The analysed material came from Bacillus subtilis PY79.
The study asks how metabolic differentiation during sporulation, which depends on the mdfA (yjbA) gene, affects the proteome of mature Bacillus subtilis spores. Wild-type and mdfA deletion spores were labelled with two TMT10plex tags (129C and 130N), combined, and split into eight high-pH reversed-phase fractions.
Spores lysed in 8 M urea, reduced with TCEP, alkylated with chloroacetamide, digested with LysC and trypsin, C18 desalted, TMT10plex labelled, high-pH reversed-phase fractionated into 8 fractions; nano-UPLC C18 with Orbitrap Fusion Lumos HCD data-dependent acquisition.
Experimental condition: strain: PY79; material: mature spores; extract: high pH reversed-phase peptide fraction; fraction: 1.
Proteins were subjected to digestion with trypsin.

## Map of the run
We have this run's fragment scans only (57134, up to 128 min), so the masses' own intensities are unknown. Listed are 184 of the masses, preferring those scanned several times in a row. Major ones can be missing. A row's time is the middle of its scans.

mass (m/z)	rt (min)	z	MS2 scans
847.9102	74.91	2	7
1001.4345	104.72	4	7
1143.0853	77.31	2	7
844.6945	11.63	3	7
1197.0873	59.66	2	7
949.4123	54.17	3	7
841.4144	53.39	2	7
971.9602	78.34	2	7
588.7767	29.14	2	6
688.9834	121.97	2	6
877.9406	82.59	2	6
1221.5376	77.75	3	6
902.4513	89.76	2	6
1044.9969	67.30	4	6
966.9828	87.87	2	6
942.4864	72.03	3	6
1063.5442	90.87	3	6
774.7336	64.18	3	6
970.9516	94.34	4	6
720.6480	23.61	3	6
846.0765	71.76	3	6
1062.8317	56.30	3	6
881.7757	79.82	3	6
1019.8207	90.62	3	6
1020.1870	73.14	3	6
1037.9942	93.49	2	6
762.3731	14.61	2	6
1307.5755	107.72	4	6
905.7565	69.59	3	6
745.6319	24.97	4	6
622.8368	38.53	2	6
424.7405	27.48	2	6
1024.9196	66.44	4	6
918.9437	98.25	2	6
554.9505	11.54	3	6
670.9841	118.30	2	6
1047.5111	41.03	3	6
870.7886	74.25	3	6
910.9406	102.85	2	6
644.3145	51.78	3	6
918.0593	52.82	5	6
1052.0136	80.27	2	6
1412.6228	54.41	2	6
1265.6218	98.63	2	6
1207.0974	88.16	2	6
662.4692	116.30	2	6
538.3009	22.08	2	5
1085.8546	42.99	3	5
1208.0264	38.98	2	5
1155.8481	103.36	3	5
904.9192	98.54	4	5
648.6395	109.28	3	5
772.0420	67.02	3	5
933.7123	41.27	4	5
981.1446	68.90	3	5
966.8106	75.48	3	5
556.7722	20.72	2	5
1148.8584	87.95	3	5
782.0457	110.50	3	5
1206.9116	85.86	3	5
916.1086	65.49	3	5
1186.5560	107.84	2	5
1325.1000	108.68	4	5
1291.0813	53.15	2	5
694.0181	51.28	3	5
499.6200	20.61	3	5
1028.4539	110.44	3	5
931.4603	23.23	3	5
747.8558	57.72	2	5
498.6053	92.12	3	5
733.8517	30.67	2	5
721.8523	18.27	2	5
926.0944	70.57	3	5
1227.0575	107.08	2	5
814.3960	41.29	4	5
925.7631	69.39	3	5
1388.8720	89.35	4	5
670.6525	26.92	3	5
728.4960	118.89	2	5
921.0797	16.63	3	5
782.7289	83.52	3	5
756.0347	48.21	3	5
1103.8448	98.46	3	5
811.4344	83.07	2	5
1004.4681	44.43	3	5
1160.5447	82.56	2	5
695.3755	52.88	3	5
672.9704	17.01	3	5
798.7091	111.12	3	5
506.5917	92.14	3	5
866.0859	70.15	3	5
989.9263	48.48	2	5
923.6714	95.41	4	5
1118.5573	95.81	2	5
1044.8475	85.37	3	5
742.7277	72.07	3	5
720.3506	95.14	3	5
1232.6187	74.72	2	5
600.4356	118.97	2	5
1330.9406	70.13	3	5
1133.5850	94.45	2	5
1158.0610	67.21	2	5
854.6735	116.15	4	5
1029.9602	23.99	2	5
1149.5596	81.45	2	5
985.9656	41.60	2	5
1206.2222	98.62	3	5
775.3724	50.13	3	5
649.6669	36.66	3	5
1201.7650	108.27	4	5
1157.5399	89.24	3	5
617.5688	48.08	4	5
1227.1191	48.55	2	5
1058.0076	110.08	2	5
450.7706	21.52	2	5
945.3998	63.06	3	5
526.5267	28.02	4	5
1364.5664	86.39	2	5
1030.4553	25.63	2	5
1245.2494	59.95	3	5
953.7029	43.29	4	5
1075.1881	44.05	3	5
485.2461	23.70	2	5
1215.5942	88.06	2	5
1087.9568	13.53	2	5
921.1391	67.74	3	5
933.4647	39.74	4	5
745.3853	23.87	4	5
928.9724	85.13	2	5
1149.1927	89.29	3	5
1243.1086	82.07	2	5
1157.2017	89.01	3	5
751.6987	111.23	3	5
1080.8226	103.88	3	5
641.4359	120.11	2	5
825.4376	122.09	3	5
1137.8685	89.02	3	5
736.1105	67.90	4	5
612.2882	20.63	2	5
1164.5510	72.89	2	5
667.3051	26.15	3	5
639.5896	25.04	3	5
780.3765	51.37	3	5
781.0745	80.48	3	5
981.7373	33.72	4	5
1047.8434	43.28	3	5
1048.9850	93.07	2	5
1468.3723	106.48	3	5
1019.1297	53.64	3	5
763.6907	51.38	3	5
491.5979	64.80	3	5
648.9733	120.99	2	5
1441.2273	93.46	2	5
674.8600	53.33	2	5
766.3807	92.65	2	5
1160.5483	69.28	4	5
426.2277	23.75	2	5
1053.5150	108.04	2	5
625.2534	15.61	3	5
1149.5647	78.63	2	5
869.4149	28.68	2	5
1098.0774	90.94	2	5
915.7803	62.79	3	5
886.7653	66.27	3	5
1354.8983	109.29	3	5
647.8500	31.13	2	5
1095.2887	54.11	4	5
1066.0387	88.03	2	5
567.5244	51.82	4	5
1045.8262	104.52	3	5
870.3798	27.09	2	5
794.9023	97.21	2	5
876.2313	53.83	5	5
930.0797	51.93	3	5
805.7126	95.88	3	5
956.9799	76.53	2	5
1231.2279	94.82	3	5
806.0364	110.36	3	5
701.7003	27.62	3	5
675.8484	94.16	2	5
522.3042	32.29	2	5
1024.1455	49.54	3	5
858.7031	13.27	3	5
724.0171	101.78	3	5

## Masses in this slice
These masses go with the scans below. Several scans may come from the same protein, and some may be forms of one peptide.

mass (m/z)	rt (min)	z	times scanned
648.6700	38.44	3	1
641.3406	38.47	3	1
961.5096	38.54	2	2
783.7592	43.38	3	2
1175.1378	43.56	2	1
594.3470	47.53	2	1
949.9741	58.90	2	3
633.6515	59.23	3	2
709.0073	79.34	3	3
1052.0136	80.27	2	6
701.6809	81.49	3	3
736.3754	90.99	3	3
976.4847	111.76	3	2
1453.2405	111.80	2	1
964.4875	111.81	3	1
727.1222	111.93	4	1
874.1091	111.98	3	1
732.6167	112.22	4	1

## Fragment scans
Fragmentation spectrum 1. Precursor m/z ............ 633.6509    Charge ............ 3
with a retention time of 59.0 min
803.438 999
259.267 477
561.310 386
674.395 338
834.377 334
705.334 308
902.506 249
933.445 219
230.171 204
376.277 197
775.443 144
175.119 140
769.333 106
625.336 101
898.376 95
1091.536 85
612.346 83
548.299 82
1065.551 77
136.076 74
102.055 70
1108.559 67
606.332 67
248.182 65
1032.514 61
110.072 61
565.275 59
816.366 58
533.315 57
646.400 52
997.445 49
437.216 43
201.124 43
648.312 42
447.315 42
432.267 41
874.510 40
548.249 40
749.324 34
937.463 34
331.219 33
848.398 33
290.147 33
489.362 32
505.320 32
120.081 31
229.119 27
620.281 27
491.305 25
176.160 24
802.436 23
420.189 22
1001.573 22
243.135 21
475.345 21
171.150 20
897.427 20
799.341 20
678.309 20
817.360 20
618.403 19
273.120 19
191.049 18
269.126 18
Peak annotations:
| m/z | ion |
|---|---|
| 175.119 | y1 +R |
| 290.147 | y2 +D |
| 437.216 | y3 +F |
| 565.275 | y4 +Q |
| 769.333 | y6 +GM(ox) |
| 898.376 | y7 +E |
| 997.445 | y8 +V |
| 331.219 | b1 +(tmt)-T |
| 432.267 | b2 +T |
| 561.310 | b3 +E |
| 674.395 | b4 +L |
| 803.438 | b5 +E |
| 902.506 | b6 +V |
| 1001.573 | b7 +V |
| 273.120 | y2-NH3 |
| 420.189 | y3-NH3 |
| 548.249 | y4-NH3 |
| 648.312 | y5-CH4SO |
| 705.334 | y6-CH4SO |
| 834.377 | y7-CH4SO |
| 933.445 | y8-CH4SO |
| 1032.514 | y9-CH4SO |
| 533.315 | a3 |
| 646.400 | a4 |
| 775.443 | a5 |
| 874.510 | a6 |
| 201.124 | internal-EV-CO |
| 229.119 | internal-EV |
| 243.135 | internal-EL |
| 102.055 | imm(E) |
| 120.081 | imm(F) |
| 230.171 | intact tag |
Shortlist:
1. (tmt)-TTELEVVEGM(ox)QFDR - 0.99

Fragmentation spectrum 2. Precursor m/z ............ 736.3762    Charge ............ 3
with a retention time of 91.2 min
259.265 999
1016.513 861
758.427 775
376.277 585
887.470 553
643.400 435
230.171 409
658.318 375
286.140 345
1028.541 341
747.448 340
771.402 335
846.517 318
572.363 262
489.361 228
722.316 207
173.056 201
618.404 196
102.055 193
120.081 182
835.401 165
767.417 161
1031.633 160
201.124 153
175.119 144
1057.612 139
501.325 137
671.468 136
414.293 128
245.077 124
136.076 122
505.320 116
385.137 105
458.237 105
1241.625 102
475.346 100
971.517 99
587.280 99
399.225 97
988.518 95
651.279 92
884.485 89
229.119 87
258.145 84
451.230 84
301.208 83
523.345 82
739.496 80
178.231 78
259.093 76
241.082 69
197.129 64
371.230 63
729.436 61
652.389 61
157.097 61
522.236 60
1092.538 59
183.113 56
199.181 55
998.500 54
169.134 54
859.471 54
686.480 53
Peak annotations:
| m/z | ion |
|---|---|
| 175.119 | y1 +R |
| 522.236 | y4 +AM(ox)E |
| 651.279 | y5 +E |
| 722.316 | y6 +A |
| 835.401 | y7 +I |
| 1092.538 | y10 +GSL |
| 301.208 | b1 +(tmt)-A |
| 414.293 | b2 +I |
| 501.325 | b3 +S |
| 572.363 | b4 +A |
| 643.400 | b5 +A |
| 758.427 | b6 +D |
| 887.470 | b7 +E |
| 1016.513 | b8 +E |
| 458.237 | y4-CH4SO |
| 587.280 | y5-CH4SO |
| 658.318 | y6-CH4SO |
| 771.402 | y7-CH4SO |
| 884.485 | y8-CH4SO |
| 971.517 | y9-CH4SO |
| 1028.541 | y10-CH4SO |
| 998.500 | b8-H2O |
| 1241.625 | b11-H2O |
| 859.471 | a7 |
| 988.518 | a8 |
| 258.145 | internal-GSL |
| 286.140 | internal-EVG |
| 371.230 | internal-GSLI |
| 102.055 | imm(E) |
| 230.171 | intact tag |
Shortlist:
1. (tmt)-AISAADEEVGSLIAEAM(ox)ER - 0.99

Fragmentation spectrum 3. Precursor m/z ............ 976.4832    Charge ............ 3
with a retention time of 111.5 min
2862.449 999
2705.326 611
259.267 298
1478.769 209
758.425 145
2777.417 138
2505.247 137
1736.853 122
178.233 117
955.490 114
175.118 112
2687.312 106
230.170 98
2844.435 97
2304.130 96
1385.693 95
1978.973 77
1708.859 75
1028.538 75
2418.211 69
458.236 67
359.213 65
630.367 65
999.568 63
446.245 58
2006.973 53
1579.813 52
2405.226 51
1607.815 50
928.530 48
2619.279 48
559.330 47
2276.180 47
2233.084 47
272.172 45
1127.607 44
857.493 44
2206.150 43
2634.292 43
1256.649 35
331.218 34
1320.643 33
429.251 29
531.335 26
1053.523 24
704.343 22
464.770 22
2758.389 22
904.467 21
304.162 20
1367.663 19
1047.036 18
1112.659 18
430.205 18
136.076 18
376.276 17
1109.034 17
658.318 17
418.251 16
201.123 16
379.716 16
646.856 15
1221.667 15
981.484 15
Compared with scan 2, this peptide measures about 720.32 Da heavier. Recurring here: that scan's y1. Moved by the same mass: scan 2's b6 to 1478.769 (b13 here), b7 to 1607.815 (b14 here), b8 to 1736.853 (b15 here).
Peak annotations:
| m/z | ion |
|---|---|
| 175.118 | y1 +R |
| 304.162 | y2 +E |
| 1320.643 | y12 |
| 359.213 | b1 +(tmt)-E |
| 446.245 | b2 +S |
| 559.330 | b3 +I |
| 630.367 | b4 +A |
| 758.425 | b5 +Q |
| 857.493 | b6 +V |
| 928.530 | b7 +A |
| 999.568 | b8 +A |
| 1112.659 | b9 +I |
| 1478.769 | b13 |
| 1607.815 | b14 +E |
| 1736.853 | b15 +E |
| 2206.150 | b20 |
| 458.236 | y4-CH4SO |
| 658.318 | y6-CH4SO |
| 1028.538 | y10-CH4SO |
| 1127.607 | y11-CH4SO |
| 1256.649 | y12-CH4SO |
| 1385.693 | y13-CH4SO |
| 2006.973 | y20-CH4SO |
| 2418.211 | y24-CH4SO |
| 2505.247 | y25-CH4SO |
| 331.218 | a1 |
| 418.251 | a2 |
| 531.335 | a3 |
| 1579.813 | a14 |
| 1708.859 | a15 |
| 230.170 | intact tag |
Shortlist:
1. (tmt)-ESIAQVAAISAADEEVGSLIAEAM(ox)ER with a sodium ion in place of a proton (+21.982 Da); the site is not settled - 0.90

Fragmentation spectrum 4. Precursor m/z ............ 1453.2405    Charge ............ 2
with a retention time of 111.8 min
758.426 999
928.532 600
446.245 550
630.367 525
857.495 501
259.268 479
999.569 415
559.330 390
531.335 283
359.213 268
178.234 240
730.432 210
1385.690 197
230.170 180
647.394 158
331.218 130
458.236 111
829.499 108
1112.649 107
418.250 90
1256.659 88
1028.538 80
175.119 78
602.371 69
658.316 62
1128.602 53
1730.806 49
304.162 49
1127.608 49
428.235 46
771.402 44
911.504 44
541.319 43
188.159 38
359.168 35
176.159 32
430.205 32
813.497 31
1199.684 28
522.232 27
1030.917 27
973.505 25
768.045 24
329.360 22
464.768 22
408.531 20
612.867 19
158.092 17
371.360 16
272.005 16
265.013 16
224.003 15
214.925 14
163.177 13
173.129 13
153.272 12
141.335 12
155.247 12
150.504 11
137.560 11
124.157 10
Relative to scan 3, the neutral mass is about 21.96 Da lighter. Recurring here: that scan's b4, b5, b6, b7, b8, b9, y1 and y2.
Peak annotations:
| m/z | ion |
|---|---|
| 175.119 | y1 +R |
| 304.162 | y2 +E |
| 522.232 | y4 +AM(ox) |
| 359.213 | b1 +(tmt)-E |
| 446.245 | b2 +S |
| 559.330 | b3 +I |
| 630.367 | b4 +A |
| 758.426 | b5 +Q |
| 857.495 | b6 +V |
| 928.532 | b7 +A |
| 999.569 | b8 +A |
| 1112.649 | b9 +I |
| 1199.684 | b10 +S |
| 158.092 | y1-NH3 |
| 458.236 | y4-CH4SO |
| 658.316 | y6-CH4SO |
| 771.402 | y7-CH4SO |
| 1028.538 | y10-CH4SO |
| 1127.608 | y11-CH4SO |
| 1385.690 | y13-CH4SO |
| 428.235 | b2-H2O |
| 541.319 | b3-H2O |
| 911.504 | b7-NH3 |
| 331.218 | a1 |
| 418.250 | a2 |
| 531.335 | a3 |
| 602.371 | a4 |
| 730.432 | a5 |
| 829.499 | a6 |
| 230.170 | intact tag |
| 1128.602 | y11-CH4SO iso1 |
Shortlist:
1. (tmt)-ESIAQVAAISAADEEVGSLIAEAM(ox)ER - 0.99

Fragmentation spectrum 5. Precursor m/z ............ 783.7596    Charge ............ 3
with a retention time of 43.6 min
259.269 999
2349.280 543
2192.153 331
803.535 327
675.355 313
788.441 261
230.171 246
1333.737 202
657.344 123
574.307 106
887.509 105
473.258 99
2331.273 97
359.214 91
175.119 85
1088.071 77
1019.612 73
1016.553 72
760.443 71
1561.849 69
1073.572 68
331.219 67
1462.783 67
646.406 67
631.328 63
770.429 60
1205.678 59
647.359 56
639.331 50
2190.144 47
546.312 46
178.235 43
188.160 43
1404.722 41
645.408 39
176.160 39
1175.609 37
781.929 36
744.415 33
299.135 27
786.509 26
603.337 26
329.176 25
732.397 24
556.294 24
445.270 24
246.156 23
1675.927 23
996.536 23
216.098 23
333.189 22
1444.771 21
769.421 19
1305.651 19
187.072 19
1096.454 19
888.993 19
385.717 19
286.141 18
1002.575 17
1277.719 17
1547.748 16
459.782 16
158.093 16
Peak annotations:
| m/z | ion |
|---|---|
| 175.119 | y1 +R |
| 246.156 | y2 +A |
| 333.189 | y3 +S |
| 803.535 | y5 +K(tmt)I |
| 459.782 | y6^2+ +D |
| 1019.612 | y7 +T |
| 1205.678 | y9 +GE |
| 603.337 | y9^2+ |
| 1333.737 | y11 +GA |
| 1462.783 | y12 +E |
| 1561.849 | y13 +V |
| 359.214 | b1 +(tmt)-E |
| 473.258 | b2 +N |
| 574.307 | b3 +T |
| 675.355 | b4 +T |
| 788.441 | b5 +I |
| 887.509 | b6 +V |
| 1016.553 | b7 +E |
| 1073.572 | b8 +G |
| 158.093 | y1-NH3 |
| 786.509 | y5-NH3 |
| 1002.575 | y7-NH3 |
| 1444.771 | y12-H2O |
| 556.294 | b3-H2O |
| 657.344 | b4-H2O |
| 770.429 | b5-H2O |
| 331.219 | a1 |
| 546.312 | a3 |
| 647.359 | a4 |
| 760.443 | a5 |
| 2349.280 | parent |
| 187.072 | internal-EG |
| 216.098 | internal-NT |
| 286.141 | internal-VEG |
| 230.171 | intact tag |
Shortlist:
1. (tmt)-ENTTIVEGAGETDK(tmt)ISAR - 0.99

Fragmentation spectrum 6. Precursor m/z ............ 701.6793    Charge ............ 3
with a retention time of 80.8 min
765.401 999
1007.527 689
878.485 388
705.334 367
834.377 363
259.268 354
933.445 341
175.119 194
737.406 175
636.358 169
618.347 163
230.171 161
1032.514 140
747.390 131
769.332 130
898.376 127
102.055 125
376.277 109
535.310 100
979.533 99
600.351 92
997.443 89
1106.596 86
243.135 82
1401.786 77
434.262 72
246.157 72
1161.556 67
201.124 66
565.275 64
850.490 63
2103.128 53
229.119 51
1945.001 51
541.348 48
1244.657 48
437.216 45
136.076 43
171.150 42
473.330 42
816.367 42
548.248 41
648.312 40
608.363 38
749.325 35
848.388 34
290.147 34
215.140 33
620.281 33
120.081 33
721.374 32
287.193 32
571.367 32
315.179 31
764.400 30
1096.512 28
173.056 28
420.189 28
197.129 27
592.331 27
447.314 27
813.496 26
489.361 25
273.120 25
Compared with scan 1, this peptide measures about 204.09 Da heavier. The peaks in common include scan 1's y1, y2, y3, y4, y6, y7 and y8. Moved by the same mass: scan 1's b1 to 535.310 (b3 here), b2 to 636.358 (b4 here), b3 to 765.401 (b5 here), b4 to 878.485 (b6 here), b5 to 1007.527 (b7 here).
Peak annotations:
| m/z | ion |
|---|---|
| 175.119 | y1 +R |
| 290.147 | y2 +D |
| 437.216 | y3 +F |
| 565.275 | y4 +Q |
| 769.332 | y6 +GM(ox) |
| 898.376 | y7 +E |
| 997.443 | y8 +V |
| 1096.512 | y9 +V |
| 287.193 | b1 +(tmt)-G |
| 434.262 | b2 +F |
| 535.310 | b3 +T |
| 636.358 | b4 +T |
| 765.401 | b5 +E |
| 878.485 | b6 +L |
| 1007.527 | b7 +E |
| 1106.596 | b8 +V |
| 273.120 | y2-NH3 |
| 420.189 | y3-NH3 |
| 548.248 | y4-NH3 |
| 648.312 | y5-CH4SO |
| 705.334 | y6-CH4SO |
| 834.377 | y7-CH4SO |
| 933.445 | y8-CH4SO |
| 1032.514 | y9-CH4SO |
| 1161.556 | y10-CH4SO |
| 618.347 | b4-H2O |
| 747.390 | b5-H2O |
| 608.363 | a4 |
| 737.406 | a5 |
| 850.490 | a6 |
| 979.533 | a7 |
| 201.124 | internal-EV-CO |
| 215.140 | internal-EL-CO |
| 229.119 | internal-EV |
| 243.135 | internal-EL |
| 102.055 | imm(E) |
| 120.081 | imm(F) |
| 230.171 | intact tag |
Shortlist:
1. (tmt)-GFTTELEVVEGM(ox)QFDR - 0.99

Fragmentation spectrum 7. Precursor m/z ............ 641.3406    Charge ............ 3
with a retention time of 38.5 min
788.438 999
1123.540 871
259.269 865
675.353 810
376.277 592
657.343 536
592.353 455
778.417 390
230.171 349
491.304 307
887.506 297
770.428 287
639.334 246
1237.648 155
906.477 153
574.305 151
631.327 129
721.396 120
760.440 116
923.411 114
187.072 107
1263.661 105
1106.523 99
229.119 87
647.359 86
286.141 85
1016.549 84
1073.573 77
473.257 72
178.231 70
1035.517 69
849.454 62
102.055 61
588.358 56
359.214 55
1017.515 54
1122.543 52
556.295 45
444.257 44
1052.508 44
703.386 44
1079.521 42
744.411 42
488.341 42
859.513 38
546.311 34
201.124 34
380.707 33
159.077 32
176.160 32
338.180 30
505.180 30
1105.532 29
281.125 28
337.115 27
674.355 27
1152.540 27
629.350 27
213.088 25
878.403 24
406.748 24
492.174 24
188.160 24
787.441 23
Relative to scan 5, the neutral mass is about 427.26 Da lighter. Recurring here: scan 5's b1, b2, b3, b4, b5, b6, b7 and b8. Moved by the same mass: scan 5's y5 to 376.277 (y1 here), y7 to 592.353 (y3 here), y9 to 778.417 (y5 here), y11 to 906.477 (y7 here), y12 to 1035.517 (y8 here).
Peak annotations:
| m/z | ion |
|---|---|
| 376.277 | y1 +K(tmt) |
| 491.304 | y2 +D |
| 592.353 | y3 +T |
| 721.396 | y4 +E |
| 778.417 | y5 +G |
| 849.454 | y6 +A |
| 906.477 | y7 +G |
| 1035.517 | y8 +E |
| 359.214 | b1 +(tmt)-E |
| 473.257 | b2 +N |
| 574.305 | b3 +T |
| 675.353 | b4 +T |
| 788.438 | b5 +I |
| 887.506 | b6 +V |
| 1016.549 | b7 +E |
| 1073.573 | b8 +G |
| 703.386 | y4-H2O |
| 380.707 | y5-H2O^2+ |
| 1017.515 | y8-H2O |
| 556.295 | b3-H2O |
| 657.343 | b4-H2O |
| 770.428 | b5-H2O |
| 546.311 | a3 |
| 647.359 | a4 |
| 760.440 | a5 |
| 859.513 | a6 |
| 159.077 | internal-EG-CO |
| 187.072 | internal-EG |
| 201.124 | internal-VE-CO |
| 229.119 | internal-VE |
| 286.141 | internal-VEG |
| 102.055 | imm(E) |
| 230.171 | intact tag |
Shortlist:
1. (tmt)-ENTTIVEGAGETDK(tmt) - 0.99

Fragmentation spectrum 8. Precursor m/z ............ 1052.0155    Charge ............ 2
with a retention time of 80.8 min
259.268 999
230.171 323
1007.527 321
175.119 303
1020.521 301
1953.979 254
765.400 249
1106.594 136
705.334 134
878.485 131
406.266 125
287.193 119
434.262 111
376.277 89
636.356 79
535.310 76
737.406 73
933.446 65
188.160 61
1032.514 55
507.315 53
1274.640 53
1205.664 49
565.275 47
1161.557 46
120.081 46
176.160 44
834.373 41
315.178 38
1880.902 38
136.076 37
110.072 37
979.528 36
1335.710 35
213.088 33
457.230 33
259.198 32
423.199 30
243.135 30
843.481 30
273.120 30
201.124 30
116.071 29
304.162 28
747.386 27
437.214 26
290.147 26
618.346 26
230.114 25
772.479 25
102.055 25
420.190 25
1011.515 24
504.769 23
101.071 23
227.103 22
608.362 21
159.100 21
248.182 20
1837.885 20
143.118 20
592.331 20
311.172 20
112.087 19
Same neutral mass as scan 6, at another charge and at about the same time. Shared peaks include that scan's b5, b6, b7, b8, y1, y2, y3 and y4.
Peak annotations:
| m/z | ion |
|---|---|
| 175.119 | y1 +R |
| 290.147 | y2 +D |
| 437.214 | y3 +F |
| 565.275 | y4 +Q |
| 287.193 | b1 +(tmt)-G |
| 434.262 | b2 +F |
| 535.310 | b3 +T |
| 636.356 | b4 +T |
| 765.400 | b5 +E |
| 878.485 | b6 +L |
| 1007.527 | b7 +E |
| 1106.594 | b8 +V |
| 1205.664 | b9 +V |
| 273.120 | y2-NH3 |
| 420.190 | y3-NH3 |
| 705.334 | y6-CH4SO |
| 834.373 | y7-CH4SO |
| 933.446 | y8-CH4SO |
| 1032.514 | y9-CH4SO |
| 1161.557 | y10-CH4SO |
| 1274.640 | y11-CH4SO |
| 618.346 | b4-H2O |
| 747.386 | b5-H2O |
| 259.198 | a1 |
| 406.266 | a2 |
| 507.315 | a3 |
| 608.362 | a4 |
| 737.406 | a5 |
| 979.528 | a7 |
| 457.230 | internal-EVVE |
| 101.071 | imm(Q) |
| 102.055 | imm(E) |
| 112.087 | imm(R-NH3) |
| 120.081 | imm(F) |
| 230.171 | intact tag |
Shortlist:
1. (tmt)-GFTTELEVVEGM(ox)QFDR - 0.99

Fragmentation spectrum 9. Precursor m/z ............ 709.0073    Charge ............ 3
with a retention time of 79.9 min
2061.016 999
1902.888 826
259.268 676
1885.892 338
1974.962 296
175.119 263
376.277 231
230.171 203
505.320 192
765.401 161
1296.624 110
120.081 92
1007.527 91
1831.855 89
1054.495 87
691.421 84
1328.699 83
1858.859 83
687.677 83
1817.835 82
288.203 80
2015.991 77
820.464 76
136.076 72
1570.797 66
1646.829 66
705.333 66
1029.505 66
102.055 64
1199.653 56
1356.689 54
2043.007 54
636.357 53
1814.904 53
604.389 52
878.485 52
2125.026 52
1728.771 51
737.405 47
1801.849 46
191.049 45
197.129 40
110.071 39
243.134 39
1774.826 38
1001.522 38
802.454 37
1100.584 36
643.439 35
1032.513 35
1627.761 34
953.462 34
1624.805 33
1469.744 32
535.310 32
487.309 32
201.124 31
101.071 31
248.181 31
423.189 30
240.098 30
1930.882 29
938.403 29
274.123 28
Peak annotations:
| m/z | ion |
|---|---|
| 175.119 | y1 +R |
| 535.310 | b3 +(tmt)-GFT |
| 636.357 | b4 +T |
| 765.401 | b5 +E |
| 878.485 | b6 +L |
| 1029.505 | b7 +E(na) |
| 1356.689 | b10 +VVE |
| 705.333 | y6-CH4SO |
| 1032.513 | y9-CH4SO |
| 1296.624 | y11-CH4SO |
| 1627.761 | y14-CH4SO |
| 1774.826 | y15-CH4SO |
| 1624.805 | b13-CH4SO |
| 737.405 | a5 |
| 1328.699 | a10 |
| 687.677 | parent-CH4SO^3+ |
| 2125.026 | parent |
| 101.071 | imm(Q) |
| 102.055 | imm(E) |
| 120.081 | imm(F) |
| 230.171 | intact tag |
Shortlist:
1. (tmt)-GFTTELEVVEGM(ox)QFDR plus a sodium ion in place of a proton (+21.982 Da), site not determined - 0.40
2. other - 0.60

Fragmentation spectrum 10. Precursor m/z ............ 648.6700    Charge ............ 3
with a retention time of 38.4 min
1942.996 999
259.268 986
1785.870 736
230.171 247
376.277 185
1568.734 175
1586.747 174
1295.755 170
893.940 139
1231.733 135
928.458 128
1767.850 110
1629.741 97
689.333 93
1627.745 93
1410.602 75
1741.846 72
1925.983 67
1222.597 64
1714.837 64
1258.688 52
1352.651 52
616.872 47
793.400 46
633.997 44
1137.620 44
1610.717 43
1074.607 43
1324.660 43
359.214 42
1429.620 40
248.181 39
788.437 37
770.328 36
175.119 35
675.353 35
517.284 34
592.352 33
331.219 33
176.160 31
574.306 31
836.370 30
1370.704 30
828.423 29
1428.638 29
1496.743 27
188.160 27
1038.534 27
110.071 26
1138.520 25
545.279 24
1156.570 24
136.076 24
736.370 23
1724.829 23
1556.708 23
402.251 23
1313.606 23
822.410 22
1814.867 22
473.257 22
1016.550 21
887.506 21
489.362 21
Compared with scan 7, the neutral mass is about 21.99 Da heavier. Shared peaks include that scan's b2, b3, b4, b5, b6, b7, y1 and y3. Moved by the same mass: scan 7's y7 to 928.458.
Peak annotations:
| m/z | ion |
|---|---|
| 376.277 | y1 +K(tmt) |
| 592.352 | y3 +TD |
| 928.458 | y7 |
| 1156.570 | y9 +VE |
| 1370.704 | y11 +TI |
| 793.400 | y13^2+ +NT |
| 359.214 | b1 +(tmt)-E |
| 473.257 | b2 +N |
| 574.306 | b3 +T |
| 675.353 | b4 +T |
| 788.437 | b5 +I |
| 887.506 | b6 +V |
| 1016.550 | b7 +E |
| 1352.651 | b11 |
| 1568.734 | b13 +TD |
| 331.219 | a1 |
| 1324.660 | a11 |
| 230.171 | intact tag |
Shortlist:
1. (tmt)-ENTTIVEGAGETDK(tmt) and a sodium ion in place of a proton (+21.982 Da), position not fixed by the fragments - 0.90

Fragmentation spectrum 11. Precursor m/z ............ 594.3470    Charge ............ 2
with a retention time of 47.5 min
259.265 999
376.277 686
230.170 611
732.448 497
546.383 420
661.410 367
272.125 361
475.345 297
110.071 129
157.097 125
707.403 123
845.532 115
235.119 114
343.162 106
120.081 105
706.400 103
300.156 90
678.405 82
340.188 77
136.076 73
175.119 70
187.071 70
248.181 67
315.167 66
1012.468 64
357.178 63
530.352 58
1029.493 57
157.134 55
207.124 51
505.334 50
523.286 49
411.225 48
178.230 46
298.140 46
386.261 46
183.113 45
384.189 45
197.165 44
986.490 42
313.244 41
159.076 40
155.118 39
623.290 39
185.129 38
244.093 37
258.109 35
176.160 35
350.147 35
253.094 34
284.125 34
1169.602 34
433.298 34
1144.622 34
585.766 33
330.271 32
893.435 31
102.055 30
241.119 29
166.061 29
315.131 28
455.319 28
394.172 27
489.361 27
Peak annotations:
| m/z | ion |
|---|---|
| 376.277 | y1 +K(tmt) |
| 475.345 | y2 +V |
| 546.383 | y3 +A |
| 661.410 | y4 +D |
| 732.448 | y5 +A |
| 845.532 | y6 +L |
| 157.097 | b2 +GV |
| 272.125 | b3 +D |
| 343.162 | b4 +A |
| 315.167 | a4 |
| 157.134 | internal-AL-CO |
| 159.076 | internal-DA-CO |
| 185.129 | internal-AL |
| 187.071 | internal-DA |
| 258.109 | internal-ADA |
| 300.156 | internal-DAL |
| 357.178 | internal-ADAV |
| 230.170 | intact tag |
Shortlist:
1. GVDALADAVK(tmt) - 0.99

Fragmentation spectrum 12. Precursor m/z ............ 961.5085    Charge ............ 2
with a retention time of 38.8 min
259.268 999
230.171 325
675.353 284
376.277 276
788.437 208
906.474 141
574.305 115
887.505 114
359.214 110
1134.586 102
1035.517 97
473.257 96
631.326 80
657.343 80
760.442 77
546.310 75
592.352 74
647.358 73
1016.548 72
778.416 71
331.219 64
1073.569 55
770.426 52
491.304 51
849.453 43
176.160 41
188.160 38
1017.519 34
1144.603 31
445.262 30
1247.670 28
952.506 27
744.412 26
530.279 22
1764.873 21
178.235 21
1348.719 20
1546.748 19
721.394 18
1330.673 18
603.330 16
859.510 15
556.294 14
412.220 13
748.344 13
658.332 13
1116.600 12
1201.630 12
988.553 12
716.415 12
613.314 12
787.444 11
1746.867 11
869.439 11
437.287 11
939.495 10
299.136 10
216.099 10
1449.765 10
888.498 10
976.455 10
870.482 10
Same neutral mass as scan 7, at another charge and at about the same time. Shared peaks include scan 7's y1, y2, y3, y4, y5, y6, y7 and y8.
Peak annotations:
| m/z | ion |
|---|---|
| 376.277 | y1 +K(tmt) |
| 491.304 | y2 +D |
| 592.352 | y3 +T |
| 721.394 | y4 +E |
| 778.416 | y5 +G |
| 849.453 | y6 +A |
| 906.474 | y7 +G |
| 1035.517 | y8 +E |
| 1134.586 | y9 +V |
| 1247.670 | y10 +I |
| 1348.719 | y11 +T |
| 1449.765 | y12 +T |
| 359.214 | b1 +(tmt)-E |
| 473.257 | b2 +N |
| 574.305 | b3 +T |
| 675.353 | b4 +T |
| 788.437 | b5 +I |
| 887.505 | b6 +V |
| 1016.548 | b7 +E |
| 1073.569 | b8 +G |
| 1144.603 | b9 +A |
| 1201.630 | b10 +G |
| 1330.673 | b11 +E |
| 1546.748 | b13 +TD |
| 556.294 | b3-H2O |
| 657.343 | b4-H2O |
| 658.332 | b4-NH3 |
| 770.426 | b5-H2O |
| 870.482 | b6-NH3 |
| 331.219 | a1 |
| 445.262 | a2 |
| 546.310 | a3 |
| 647.358 | a4 |
| 760.442 | a5 |
| 859.510 | a6 |
| 988.553 | a7 |
| 952.506 | parent-H2O^2+ |
| 216.099 | internal-NT |
| 230.171 | intact tag |
Shortlist:
1. (tmt)-ENTTIVEGAGETDK(tmt) - 0.99

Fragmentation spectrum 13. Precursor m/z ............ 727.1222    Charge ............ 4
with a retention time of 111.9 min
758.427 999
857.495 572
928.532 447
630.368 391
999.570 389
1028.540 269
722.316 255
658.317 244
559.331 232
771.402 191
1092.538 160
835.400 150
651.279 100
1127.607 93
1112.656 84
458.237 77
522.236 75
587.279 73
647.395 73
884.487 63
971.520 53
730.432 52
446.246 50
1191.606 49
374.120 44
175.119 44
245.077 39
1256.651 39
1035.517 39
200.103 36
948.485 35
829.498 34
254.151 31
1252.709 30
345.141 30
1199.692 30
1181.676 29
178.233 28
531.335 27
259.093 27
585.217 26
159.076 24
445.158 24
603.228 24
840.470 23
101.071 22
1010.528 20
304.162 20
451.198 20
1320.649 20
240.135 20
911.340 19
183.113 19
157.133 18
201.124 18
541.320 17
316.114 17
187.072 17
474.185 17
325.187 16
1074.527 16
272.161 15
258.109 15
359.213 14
The same neutral mass as scan 4, in a different charge state and at about the same time. The peaks in common include that scan's b6, b7, b8, b9, b10, y1, y2 and y4.
Peak annotations:
| m/z | ion |
|---|---|
| 175.119 | y1 +R |
| 304.162 | y2 +E |
| 451.198 | y3 +M(ox) |
| 522.236 | y4 +A |
| 651.279 | y5 +E |
| 722.316 | y6 +A |
| 835.400 | y7 +I |
| 948.485 | y8 +L |
| 1035.517 | y9 +S |
| 1092.538 | y10 +G |
| 1191.606 | y11 +V |
| 1320.649 | y12 +E |
| 1074.527 | y21^2+ |
| 359.213 | b1 +(tmt)-E |
| 446.246 | b2 +S |
| 559.331 | b3 +I |
| 630.368 | b4 +A |
| 758.427 | b5 +Q |
| 857.495 | b6 +V |
| 928.532 | b7 +A |
| 999.570 | b8 +A |
| 1112.656 | b9 +I |
| 1199.692 | b10 +S |
| 458.237 | y4-CH4SO |
| 587.279 | y5-CH4SO |
| 658.317 | y6-CH4SO |
| 771.402 | y7-CH4SO |
| 884.487 | y8-CH4SO |
| 971.520 | y9-CH4SO |
| 1028.540 | y10-CH4SO |
| 1127.607 | y11-CH4SO |
| 1256.651 | y12-CH4SO |
| 541.320 | b3-H2O |
| 840.470 | b6-NH3 |
| 1181.676 | b10-H2O |
| 1252.709 | b11-H2O |
| 531.335 | a3 |
| 730.432 | a5 |
| 829.498 | a6 |
| 159.076 | internal-SA |
| 183.113 | internal-SI-H2O |
| 187.072 | internal-AD |
| 200.103 | internal-AQ |
| 201.124 | internal-SI |
| 245.077 | internal-DE |
| 254.151 | internal-SIA-H2O |
| 258.109 | internal-AAD |
| 259.093 | internal-EE |
| 272.161 | internal-SIA |
| 316.114 | internal-ADE |
| 345.141 | internal-SAAD |
| 374.120 | internal-DEE |
| 445.158 | internal-ADEE |
| 101.071 | imm(Q) |
Shortlist:
1. (tmt)-ESIAQVAAISAADEEVGSLIAEAM(ox)ER - 0.99

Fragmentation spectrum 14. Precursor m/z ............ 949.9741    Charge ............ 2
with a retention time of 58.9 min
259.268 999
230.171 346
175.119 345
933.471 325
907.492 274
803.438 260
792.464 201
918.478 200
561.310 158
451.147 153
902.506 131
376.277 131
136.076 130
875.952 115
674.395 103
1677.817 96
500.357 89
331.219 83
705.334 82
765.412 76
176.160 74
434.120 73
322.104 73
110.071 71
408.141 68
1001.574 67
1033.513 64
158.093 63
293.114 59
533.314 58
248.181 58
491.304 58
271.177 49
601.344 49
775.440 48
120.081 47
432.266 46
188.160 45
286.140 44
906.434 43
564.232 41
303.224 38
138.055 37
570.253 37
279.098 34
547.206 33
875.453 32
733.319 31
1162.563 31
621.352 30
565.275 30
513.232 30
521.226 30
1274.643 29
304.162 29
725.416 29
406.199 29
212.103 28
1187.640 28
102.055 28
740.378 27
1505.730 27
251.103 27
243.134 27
Same neutral mass as scan 1, at another charge and at about the same time. Shared peaks include scan 1's b2, b3, b4, b5, b6, b7, y1 and y4.
Peak annotations:
| m/z | ion |
|---|---|
| 175.119 | y1 +R |
| 565.275 | y4 +QFD |
| 331.219 | b1 +(tmt)-T |
| 432.266 | b2 +T |
| 561.310 | b3 +E |
| 674.395 | b4 +L |
| 803.438 | b5 +E |
| 902.506 | b6 +V |
| 1001.574 | b7 +V |
| 1187.640 | b9 +EG |
| 158.093 | y1-NH3 |
| 705.334 | y6-CH4SO |
| 1274.643 | y11-CH4SO |
| 303.224 | a1 |
| 533.314 | a3 |
| 775.440 | a5 |
| 286.140 | internal-VEG |
| 102.055 | imm(E) |
| 120.081 | imm(F) |
| 230.171 | intact tag |
Shortlist:
1. (tmt)-TTELEVVEGM(ox)QFDR - 0.99

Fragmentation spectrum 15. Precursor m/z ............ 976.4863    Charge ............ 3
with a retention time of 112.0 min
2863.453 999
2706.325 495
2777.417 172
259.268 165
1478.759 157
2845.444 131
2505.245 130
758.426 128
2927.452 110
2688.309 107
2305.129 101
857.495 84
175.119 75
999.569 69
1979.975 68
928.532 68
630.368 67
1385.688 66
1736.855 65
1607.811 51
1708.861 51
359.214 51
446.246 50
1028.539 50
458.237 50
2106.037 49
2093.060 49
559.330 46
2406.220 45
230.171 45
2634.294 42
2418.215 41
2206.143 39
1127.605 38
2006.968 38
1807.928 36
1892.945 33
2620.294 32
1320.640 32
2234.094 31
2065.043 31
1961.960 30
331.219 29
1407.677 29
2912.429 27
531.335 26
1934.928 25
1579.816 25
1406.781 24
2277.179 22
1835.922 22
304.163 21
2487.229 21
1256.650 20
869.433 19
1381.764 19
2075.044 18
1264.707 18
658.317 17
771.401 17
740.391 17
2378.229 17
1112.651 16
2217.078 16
Same precursor as scan 3. Shared peaks include that scan's b9, b13, b14, b15, b20, y1, y2 and y12.
Peak annotations:
| m/z | ion |
|---|---|
| 175.119 | y1 +R |
| 304.163 | y2 +E |
| 1320.640 | y12 |
| 359.214 | b1 +(tmt)-E |
| 446.246 | b2 +S |
| 559.330 | b3 +I |
| 630.368 | b4 +A |
| 758.426 | b5 +Q |
| 857.495 | b6 +V |
| 928.532 | b7 +A |
| 999.569 | b8 +A |
| 1112.651 | b9 +I |
| 1478.759 | b13 |
| 1607.811 | b14 +E |
| 1736.855 | b15 +E |
| 1835.922 | b16 +V |
| 1892.945 | b17 +G |
| 1979.975 | b18 +S |
| 2093.060 | b19 +L |
| 2206.143 | b20 +I |
| 2277.179 | b21 +A |
| 2406.220 | b22 +E |
| 458.237 | y4-CH4SO |
| 658.317 | y6-CH4SO |
| 771.401 | y7-CH4SO |
| 1028.539 | y10-CH4SO |
| 1127.605 | y11-CH4SO |
| 1256.650 | y12-CH4SO |
| 1385.688 | y13-CH4SO |
| 2006.968 | y20-CH4SO |
| 2106.037 | y21-CH4SO |
| 2234.094 | y22-CH4SO |
| 2305.129 | y23-CH4SO |
| 2418.215 | y24-CH4SO |
| 2505.245 | y25-CH4SO |
| 1961.960 | b18-H2O |
| 2075.044 | b19-H2O |
| 331.219 | a1 |
| 531.335 | a3 |
| 1579.816 | a14 |
| 1708.861 | a15 |
| 1807.928 | a16 |
| 2378.229 | a22 |
| 2927.452 | parent |
| 230.171 | intact tag |
Shortlist:
1. (tmt)-ESIAQVAAISAADEEVGSLIAEAM(ox)ER plus a sodium ion in place of a proton (+21.982 Da), site not determined - 0.90

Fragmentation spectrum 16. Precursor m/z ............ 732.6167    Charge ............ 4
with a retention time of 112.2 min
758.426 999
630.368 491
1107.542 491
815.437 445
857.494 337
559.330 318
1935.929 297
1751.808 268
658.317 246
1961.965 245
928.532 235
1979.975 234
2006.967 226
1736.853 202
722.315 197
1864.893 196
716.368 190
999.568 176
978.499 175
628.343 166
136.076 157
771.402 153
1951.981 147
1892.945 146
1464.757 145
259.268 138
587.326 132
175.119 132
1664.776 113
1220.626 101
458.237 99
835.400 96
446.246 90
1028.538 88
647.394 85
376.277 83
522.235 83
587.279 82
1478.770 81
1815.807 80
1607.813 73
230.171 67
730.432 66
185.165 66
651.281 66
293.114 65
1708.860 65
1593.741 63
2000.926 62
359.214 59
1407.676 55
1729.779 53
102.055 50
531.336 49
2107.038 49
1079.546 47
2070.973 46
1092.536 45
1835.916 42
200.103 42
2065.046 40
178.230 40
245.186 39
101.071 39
Same neutral mass as scan 15, in a different charge state and at about the same time. Shared peaks include scan 15's b8, b13, b14, b15, b16, b17, b18 and y1.
Peak annotations:
| m/z | ion |
|---|---|
| 175.119 | y1 +R |
| 522.235 | y4 +AM(ox)E |
| 651.281 | y5 +E |
| 722.315 | y6 +A |
| 835.400 | y7 +I |
| 1092.536 | y10 +GSL |
| 1815.807 | y17 |
| 2070.973 | y20 +AAI |
| 359.214 | b1 +(tmt)-E |
| 446.246 | b2 +S |
| 559.330 | b3 +I |
| 630.368 | b4 +A |
| 758.426 | b5 +Q |
| 857.494 | b6 +V |
| 928.532 | b7 +A |
| 999.568 | b8 +A |
| 1478.770 | b13 |
| 1607.813 | b14 +E |
| 1736.853 | b15 +E |
| 1835.916 | b16 +V |
| 1892.945 | b17 +G |
| 1979.975 | b18 +S |
| 458.237 | y4-CH4SO |
| 587.279 | y5-CH4SO |
| 658.317 | y6-CH4SO |
| 771.402 | y7-CH4SO |
| 1028.538 | y10-CH4SO |
| 1593.741 | y15-CH4SO |
| 1664.776 | y16-CH4SO |
| 1751.808 | y17-CH4SO |
| 1864.893 | y18-CH4SO |
| 1935.929 | y19-CH4SO |
| 2006.967 | y20-CH4SO |
| 1961.965 | b18-H2O |
| 531.336 | a3 |
| 730.432 | a5 |
| 1708.860 | a15 |
| 1951.981 | a18 |
| 200.103 | internal-AQ |
| 101.071 | imm(Q) |
| 102.055 | imm(E) |
| 230.171 | intact tag |
Shortlist:
1. (tmt)-ESIAQVAAISAADEEVGSLIAEAM(ox)ER with a sodium ion in place of a proton (+21.982 Da); the site is not settled - 0.90

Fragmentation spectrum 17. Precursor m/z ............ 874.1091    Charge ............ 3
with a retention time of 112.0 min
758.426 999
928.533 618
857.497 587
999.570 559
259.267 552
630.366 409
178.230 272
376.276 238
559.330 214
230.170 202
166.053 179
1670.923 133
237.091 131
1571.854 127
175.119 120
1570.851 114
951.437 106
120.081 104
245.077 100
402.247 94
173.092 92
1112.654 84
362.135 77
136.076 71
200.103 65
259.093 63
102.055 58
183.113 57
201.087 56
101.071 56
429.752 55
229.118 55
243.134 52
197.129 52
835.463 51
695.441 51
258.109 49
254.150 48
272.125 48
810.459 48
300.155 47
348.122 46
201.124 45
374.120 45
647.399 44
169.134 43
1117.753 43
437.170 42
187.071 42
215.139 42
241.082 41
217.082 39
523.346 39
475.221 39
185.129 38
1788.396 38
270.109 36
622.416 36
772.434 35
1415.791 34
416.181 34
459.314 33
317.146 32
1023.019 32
Compared with scan 13, the neutral mass is about 285.15 Da lighter. Shared peaks include that scan's b3, b4, b5, b6, b7, b8 and b9. Moved by the same mass: that scan's y6 to 437.170 (y4 here).
Peak annotations:
| m/z | ion |
|---|---|
| 166.053 | y1 +M(ox) |
| 237.091 | y2 +A |
| 437.170 | y4 +AE |
| 559.330 | b3 +(tmt)-ESI |
| 630.366 | b4 +A |
| 758.426 | b5 +Q |
| 857.497 | b6 +V |
| 928.533 | b7 +A |
| 999.570 | b8 +A |
| 1112.654 | b9 +I |
| 173.092 | y2-CH4SO |
| 348.122 | y3-H2O |
| 183.113 | internal-SI-H2O |
| 185.129 | internal-IA |
| 187.071 | internal-AD |
| 200.103 | internal-AQ |
| 201.087 | internal-AE |
| 201.124 | internal-SI |
| 217.082 | internal-DE-CO |
| 229.118 | internal-EV |
| 241.082 | internal-EE-H2O |
| 245.077 | internal-DE |
| 258.109 | internal-AAD |
| 259.093 | internal-EE |
| 272.125 | internal-AEA |
| 374.120 | internal-DEE |
| 101.071 | imm(Q) |
| 102.055 | imm(E) |
| 230.170 | intact tag |
Shortlist:
1. (tmt)-ESIAQVAAISAADEEVGSLIAEAM(ox) - 0.90

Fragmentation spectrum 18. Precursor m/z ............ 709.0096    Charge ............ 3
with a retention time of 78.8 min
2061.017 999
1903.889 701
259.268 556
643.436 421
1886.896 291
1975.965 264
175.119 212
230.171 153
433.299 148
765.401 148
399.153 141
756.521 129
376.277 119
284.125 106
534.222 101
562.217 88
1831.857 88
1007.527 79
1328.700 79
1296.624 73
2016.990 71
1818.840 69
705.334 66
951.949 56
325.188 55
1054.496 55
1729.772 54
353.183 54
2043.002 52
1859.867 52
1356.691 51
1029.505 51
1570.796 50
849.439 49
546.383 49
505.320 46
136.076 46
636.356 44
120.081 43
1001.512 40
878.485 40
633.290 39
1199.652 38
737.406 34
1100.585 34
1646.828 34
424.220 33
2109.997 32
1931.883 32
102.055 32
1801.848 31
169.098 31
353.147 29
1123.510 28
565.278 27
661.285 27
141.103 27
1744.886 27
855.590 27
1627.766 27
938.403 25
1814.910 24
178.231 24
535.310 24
Peak annotations:
| m/z | ion |
|---|---|
| 175.119 | y1 +R |
| 565.278 | y4 +QFD |
| 535.310 | b3 +(tmt)-GFT |
| 636.356 | b4 +T |
| 765.401 | b5 +E |
| 878.485 | b6 +L |
| 1029.505 | b7 +E(na) |
| 1356.691 | b10 +VVE |
| 705.334 | y6-CH4SO |
| 1296.624 | y11-CH4SO |
| 1627.766 | y14-CH4SO |
| 1818.840 | b14-NH3 |
| 1886.896 | b15-CH4SO |
| 737.406 | a5 |
| 1001.512 | a7 |
| 1328.700 | a10 |
| 102.055 | imm(E) |
| 120.081 | imm(F) |
| 230.171 | intact tag |
Shortlist:
1. (tmt)-GFTTELEVVEGM(ox)QFDR with a sodium ion in place of a proton (+21.982 Da); the site is not settled - 0.40
2. other - 0.60

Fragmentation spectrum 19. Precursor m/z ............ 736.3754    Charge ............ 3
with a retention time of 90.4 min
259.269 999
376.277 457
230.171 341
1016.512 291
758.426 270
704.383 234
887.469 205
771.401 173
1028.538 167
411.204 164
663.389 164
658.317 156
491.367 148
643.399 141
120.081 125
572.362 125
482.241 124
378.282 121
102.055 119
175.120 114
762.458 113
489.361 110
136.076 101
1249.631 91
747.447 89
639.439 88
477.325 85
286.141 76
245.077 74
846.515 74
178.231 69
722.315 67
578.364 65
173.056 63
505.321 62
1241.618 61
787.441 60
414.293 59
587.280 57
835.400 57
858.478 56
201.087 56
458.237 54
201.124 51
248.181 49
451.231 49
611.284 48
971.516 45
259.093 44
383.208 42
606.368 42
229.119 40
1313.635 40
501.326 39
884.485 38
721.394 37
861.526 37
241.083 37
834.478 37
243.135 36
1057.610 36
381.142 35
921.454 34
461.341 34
Same precursor as scan 2. Shared peaks include that scan's b4, b5, b6, b7, b8, y1, y6 and y7.
Peak annotations:
| m/z | ion |
|---|---|
| 175.120 | y1 +R |
| 722.315 | y6 |
| 835.400 | y7 +I |
| 414.293 | b2 +(tmt)-AI |
| 501.326 | b3 +S |
| 572.362 | b4 +A |
| 643.399 | b5 +A |
| 758.426 | b6 +D |
| 887.469 | b7 +E |
| 1016.512 | b8 +E |
| 458.237 | y4-CH4SO |
| 587.280 | y5-CH4SO |
| 658.317 | y6-CH4SO |
| 771.401 | y7-CH4SO |
| 884.485 | y8-CH4SO |
| 971.516 | y9-CH4SO |
| 1028.538 | y10-CH4SO |
| 1241.618 | b11-H2O |
| 102.055 | imm(E) |
| 230.171 | intact tag |
Shortlist:
1. (tmt)-AISAADEEVGSLIAEAM(ox)ER - 0.99

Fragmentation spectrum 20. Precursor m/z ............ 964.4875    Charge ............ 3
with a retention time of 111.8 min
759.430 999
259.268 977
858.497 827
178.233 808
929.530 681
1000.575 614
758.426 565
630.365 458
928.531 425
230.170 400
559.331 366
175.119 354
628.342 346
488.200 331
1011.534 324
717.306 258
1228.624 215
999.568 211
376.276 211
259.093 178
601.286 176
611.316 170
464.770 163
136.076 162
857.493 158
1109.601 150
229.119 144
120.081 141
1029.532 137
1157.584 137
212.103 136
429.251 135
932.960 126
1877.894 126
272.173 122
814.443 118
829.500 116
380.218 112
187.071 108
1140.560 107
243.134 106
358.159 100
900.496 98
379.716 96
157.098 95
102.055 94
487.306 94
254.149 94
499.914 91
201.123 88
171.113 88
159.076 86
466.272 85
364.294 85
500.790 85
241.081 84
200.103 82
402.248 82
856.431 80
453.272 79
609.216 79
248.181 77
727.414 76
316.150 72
Peak annotations:
| m/z | ion |
|---|---|
| 175.119 | y1 +R |
| 559.331 | b3 +(tmt)-ESI |
| 630.365 | b4 +A |
| 758.426 | b5 +Q |
| 857.493 | b6 +V |
| 928.531 | b7 +A |
| 999.568 | b8 +A |
| 829.500 | a6 |
| 102.055 | imm(E) |
| 230.170 | intact tag |
Shortlist:
1. (tmt)-ESIAQVAAISAADEEVGSLVAEAM(ox)ER - 0.90

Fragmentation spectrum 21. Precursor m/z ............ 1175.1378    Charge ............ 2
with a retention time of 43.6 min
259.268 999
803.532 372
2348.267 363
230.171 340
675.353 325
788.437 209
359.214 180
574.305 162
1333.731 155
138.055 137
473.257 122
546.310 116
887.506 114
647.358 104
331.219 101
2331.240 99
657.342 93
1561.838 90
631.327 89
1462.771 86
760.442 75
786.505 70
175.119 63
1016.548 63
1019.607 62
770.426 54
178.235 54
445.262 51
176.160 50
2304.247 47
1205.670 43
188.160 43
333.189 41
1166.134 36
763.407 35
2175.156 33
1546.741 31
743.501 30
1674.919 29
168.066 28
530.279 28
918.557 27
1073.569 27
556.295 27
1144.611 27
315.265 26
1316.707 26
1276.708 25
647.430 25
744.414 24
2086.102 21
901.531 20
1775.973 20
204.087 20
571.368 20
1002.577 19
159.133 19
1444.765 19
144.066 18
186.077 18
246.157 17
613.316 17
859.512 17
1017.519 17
The same neutral mass as scan 5, at another charge and at about the same time. Shared peaks include that scan's y2, y3, y5, y7, y9, y11, y12 and y13.
Peak annotations:
| m/z | ion |
|---|---|
| 175.119 | y1 +R |
| 246.157 | y2 +A |
| 333.189 | y3 +S |
| 803.532 | y5 +K(tmt)I |
| 918.557 | y6 +D |
| 1019.607 | y7 +T |
| 1205.670 | y9 +GE |
| 1276.708 | y10 +A |
| 1333.731 | y11 +G |
| 1462.771 | y12 +E |
| 1561.838 | y13 +V |
| 1674.919 | y14 +I |
| 1775.973 | y15 +T |
| 359.214 | b1 +(tmt)-E |
| 473.257 | b2 +N |
| 574.305 | b3 +T |
| 675.353 | b4 +T |
| 788.437 | b5 +I |
| 887.506 | b6 +V |
| 1016.548 | b7 +E |
| 1073.569 | b8 +G |
| 1144.611 | b9 +A |
| 1546.741 | b13 |
| 2175.156 | b17 |
| 786.505 | y5-NH3 |
| 901.531 | y6-NH3 |
| 1002.577 | y7-NH3 |
| 1316.707 | y11-NH3 |
| 1444.765 | y12-H2O |
| 556.295 | b3-H2O |
| 657.342 | b4-H2O |
| 770.426 | b5-H2O |
| 2086.102 | b16-H2O |
| 331.219 | a1 |
| 445.262 | a2 |
| 546.310 | a3 |
| 647.358 | a4 |
| 760.442 | a5 |
| 859.512 | a6 |
| 1166.134 | parent-H2O^2+ |
| 230.171 | intact tag |
Shortlist:
1. (tmt)-ENTTIVEGAGETDK(tmt)ISAR - 0.99

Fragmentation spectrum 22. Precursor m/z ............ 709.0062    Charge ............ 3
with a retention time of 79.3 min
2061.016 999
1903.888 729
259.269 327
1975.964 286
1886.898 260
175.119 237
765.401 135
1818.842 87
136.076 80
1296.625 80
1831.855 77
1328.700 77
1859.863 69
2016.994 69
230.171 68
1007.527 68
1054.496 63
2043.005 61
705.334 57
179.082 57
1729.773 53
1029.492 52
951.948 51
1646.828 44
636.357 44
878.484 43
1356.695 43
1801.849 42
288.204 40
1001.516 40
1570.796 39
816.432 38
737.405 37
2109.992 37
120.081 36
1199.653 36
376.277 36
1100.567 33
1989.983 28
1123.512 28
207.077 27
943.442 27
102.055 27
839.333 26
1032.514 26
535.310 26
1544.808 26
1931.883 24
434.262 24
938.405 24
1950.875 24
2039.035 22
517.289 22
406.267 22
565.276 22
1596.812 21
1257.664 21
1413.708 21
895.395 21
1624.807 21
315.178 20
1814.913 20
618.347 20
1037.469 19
Relative to scan 8, this peptide measures about 21.98 Da heavier. Shared peaks include that scan's b2, b3, b4, b5, b6, b7, y1 and y4.
Peak annotations:
| m/z | ion |
|---|---|
| 175.119 | y1 +R |
| 565.276 | y4 +QFD |
| 434.262 | b2 +(tmt)-GF |
| 535.310 | b3 +T |
| 636.357 | b4 +T |
| 765.401 | b5 +E |
| 878.484 | b6 +L |
| 1007.527 | b7 +E |
| 1356.695 | b10 +VVE(na) |
| 1413.708 | b11 +G |
| 705.334 | y6-CH4SO |
| 1054.496 | y9-CH4SO |
| 1296.625 | y11-CH4SO |
| 618.347 | b4-H2O |
| 1624.807 | b13-CH4SO |
| 1818.842 | b14-NH3 |
| 1886.898 | b15-CH4SO |
| 406.267 | a2 |
| 737.405 | a5 |
| 1328.700 | a10 |
| 102.055 | imm(E) |
| 120.081 | imm(F) |
| 230.171 | intact tag |
Shortlist:
1. (tmt)-GFTTELEVVEGM(ox)QFDR with a sodium ion in place of a proton (+21.982 Da); the site is not settled - 0.90

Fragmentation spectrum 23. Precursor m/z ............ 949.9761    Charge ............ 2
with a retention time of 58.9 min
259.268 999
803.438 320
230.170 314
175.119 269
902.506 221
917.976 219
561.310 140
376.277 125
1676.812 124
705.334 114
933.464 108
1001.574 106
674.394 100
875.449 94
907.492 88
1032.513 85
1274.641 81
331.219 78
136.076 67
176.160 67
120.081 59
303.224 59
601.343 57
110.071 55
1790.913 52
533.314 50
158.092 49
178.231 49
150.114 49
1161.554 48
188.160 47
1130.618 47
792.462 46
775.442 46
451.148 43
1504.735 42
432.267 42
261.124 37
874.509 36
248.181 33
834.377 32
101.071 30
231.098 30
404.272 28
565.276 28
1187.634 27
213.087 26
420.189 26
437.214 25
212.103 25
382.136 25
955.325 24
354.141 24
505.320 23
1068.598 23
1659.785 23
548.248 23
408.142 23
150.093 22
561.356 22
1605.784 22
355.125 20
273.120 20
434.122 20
The same precursor as scan 14 and at about the same time. The peaks in common include that scan's b3, b4, b5, b6, b7, b9, y1 and y4.
Peak annotations:
| m/z | ion |
|---|---|
| 175.119 | y1 +R |
| 437.214 | y3 +FD |
| 565.276 | y4 +Q |
| 331.219 | b1 +(tmt)-T |
| 432.267 | b2 +T |
| 561.310 | b3 +E |
| 674.394 | b4 +L |
| 803.438 | b5 +E |
| 902.506 | b6 +V |
| 1001.574 | b7 +V |
| 1130.618 | b8 +E |
| 1187.634 | b9 +G |
| 158.092 | y1-NH3 |
| 273.120 | y2-NH3 |
| 420.189 | y3-NH3 |
| 548.248 | y4-NH3 |
| 705.334 | y6-CH4SO |
| 834.377 | y7-CH4SO |
| 1032.513 | y9-CH4SO |
| 1161.554 | y10-CH4SO |
| 1274.641 | y11-CH4SO |
| 1504.735 | y13-CH4SO |
| 303.224 | a1 |
| 404.272 | a2 |
| 533.314 | a3 |
| 775.442 | a5 |
| 874.509 | a6 |
| 917.976 | parent-CH4SO^2+ |
| 101.071 | imm(Q) |
| 120.081 | imm(F) |
| 230.170 | intact tag |
Shortlist:
1. (tmt)-TTELEVVEGM(ox)QFDR - 0.99

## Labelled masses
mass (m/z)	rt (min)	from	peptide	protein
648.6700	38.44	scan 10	(tmt)-ENTTIVEGAGETDK(tmt) plus a sodium ion in place of a proton (+21.982 Da), site not determined	groEL
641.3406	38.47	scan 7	(tmt)-ENTTIVEGAGETDK(tmt)	groEL
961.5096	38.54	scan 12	(tmt)-ENTTIVEGAGETDK(tmt)	groEL
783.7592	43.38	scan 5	(tmt)-ENTTIVEGAGETDK(tmt)ISAR	groEL
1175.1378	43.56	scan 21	(tmt)-ENTTIVEGAGETDK(tmt)ISAR	groEL
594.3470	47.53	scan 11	GVDALADAVK(tmt)	groEL
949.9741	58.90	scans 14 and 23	(tmt)-TTELEVVEGM(ox)QFDR	groEL
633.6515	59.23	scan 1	(tmt)-TTELEVVEGM(ox)QFDR	groEL
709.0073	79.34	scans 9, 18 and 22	(tmt)-GFTTELEVVEGM(ox)QFDR and a sodium ion in place of a proton (+21.982 Da), position not fixed by the fragments	groEL
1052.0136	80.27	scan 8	(tmt)-GFTTELEVVEGM(ox)QFDR	groEL
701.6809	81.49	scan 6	(tmt)-GFTTELEVVEGM(ox)QFDR	groEL
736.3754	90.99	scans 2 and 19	(tmt)-AISAADEEVGSLIAEAM(ox)ER	groEL
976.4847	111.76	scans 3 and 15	(tmt)-ESIAQVAAISAADEEVGSLIAEAM(ox)ER with a sodium ion in place of a proton (+21.982 Da); the site is not settled	groEL
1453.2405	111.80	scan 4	(tmt)-ESIAQVAAISAADEEVGSLIAEAM(ox)ER	groEL
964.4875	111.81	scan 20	(tmt)-ESIAQVAAISAADEEVGSLVAEAM(ox)ER	a variant or close relative of groEL
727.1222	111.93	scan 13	(tmt)-ESIAQVAAISAADEEVGSLIAEAM(ox)ER	groEL
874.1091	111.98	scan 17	(tmt)-ESIAQVAAISAADEEVGSLIAEAM(ox)	groEL
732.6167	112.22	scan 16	(tmt)-ESIAQVAAISAADEEVGSLIAEAM(ox)ER plus a sodium ion in place of a proton (+21.982 Da), site not determined	groEL

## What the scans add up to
- Scans 1, 2, 3, 4, 5, 6, 7, 8, 10, 11, 12, 13, 14, 15, 16, 17, 19, 20, 21, 22 and 23: 9 peptides of Chaperonin GroEL (groEL, P28598) or of its close relatives. Scans 9 and 18 may belong here too.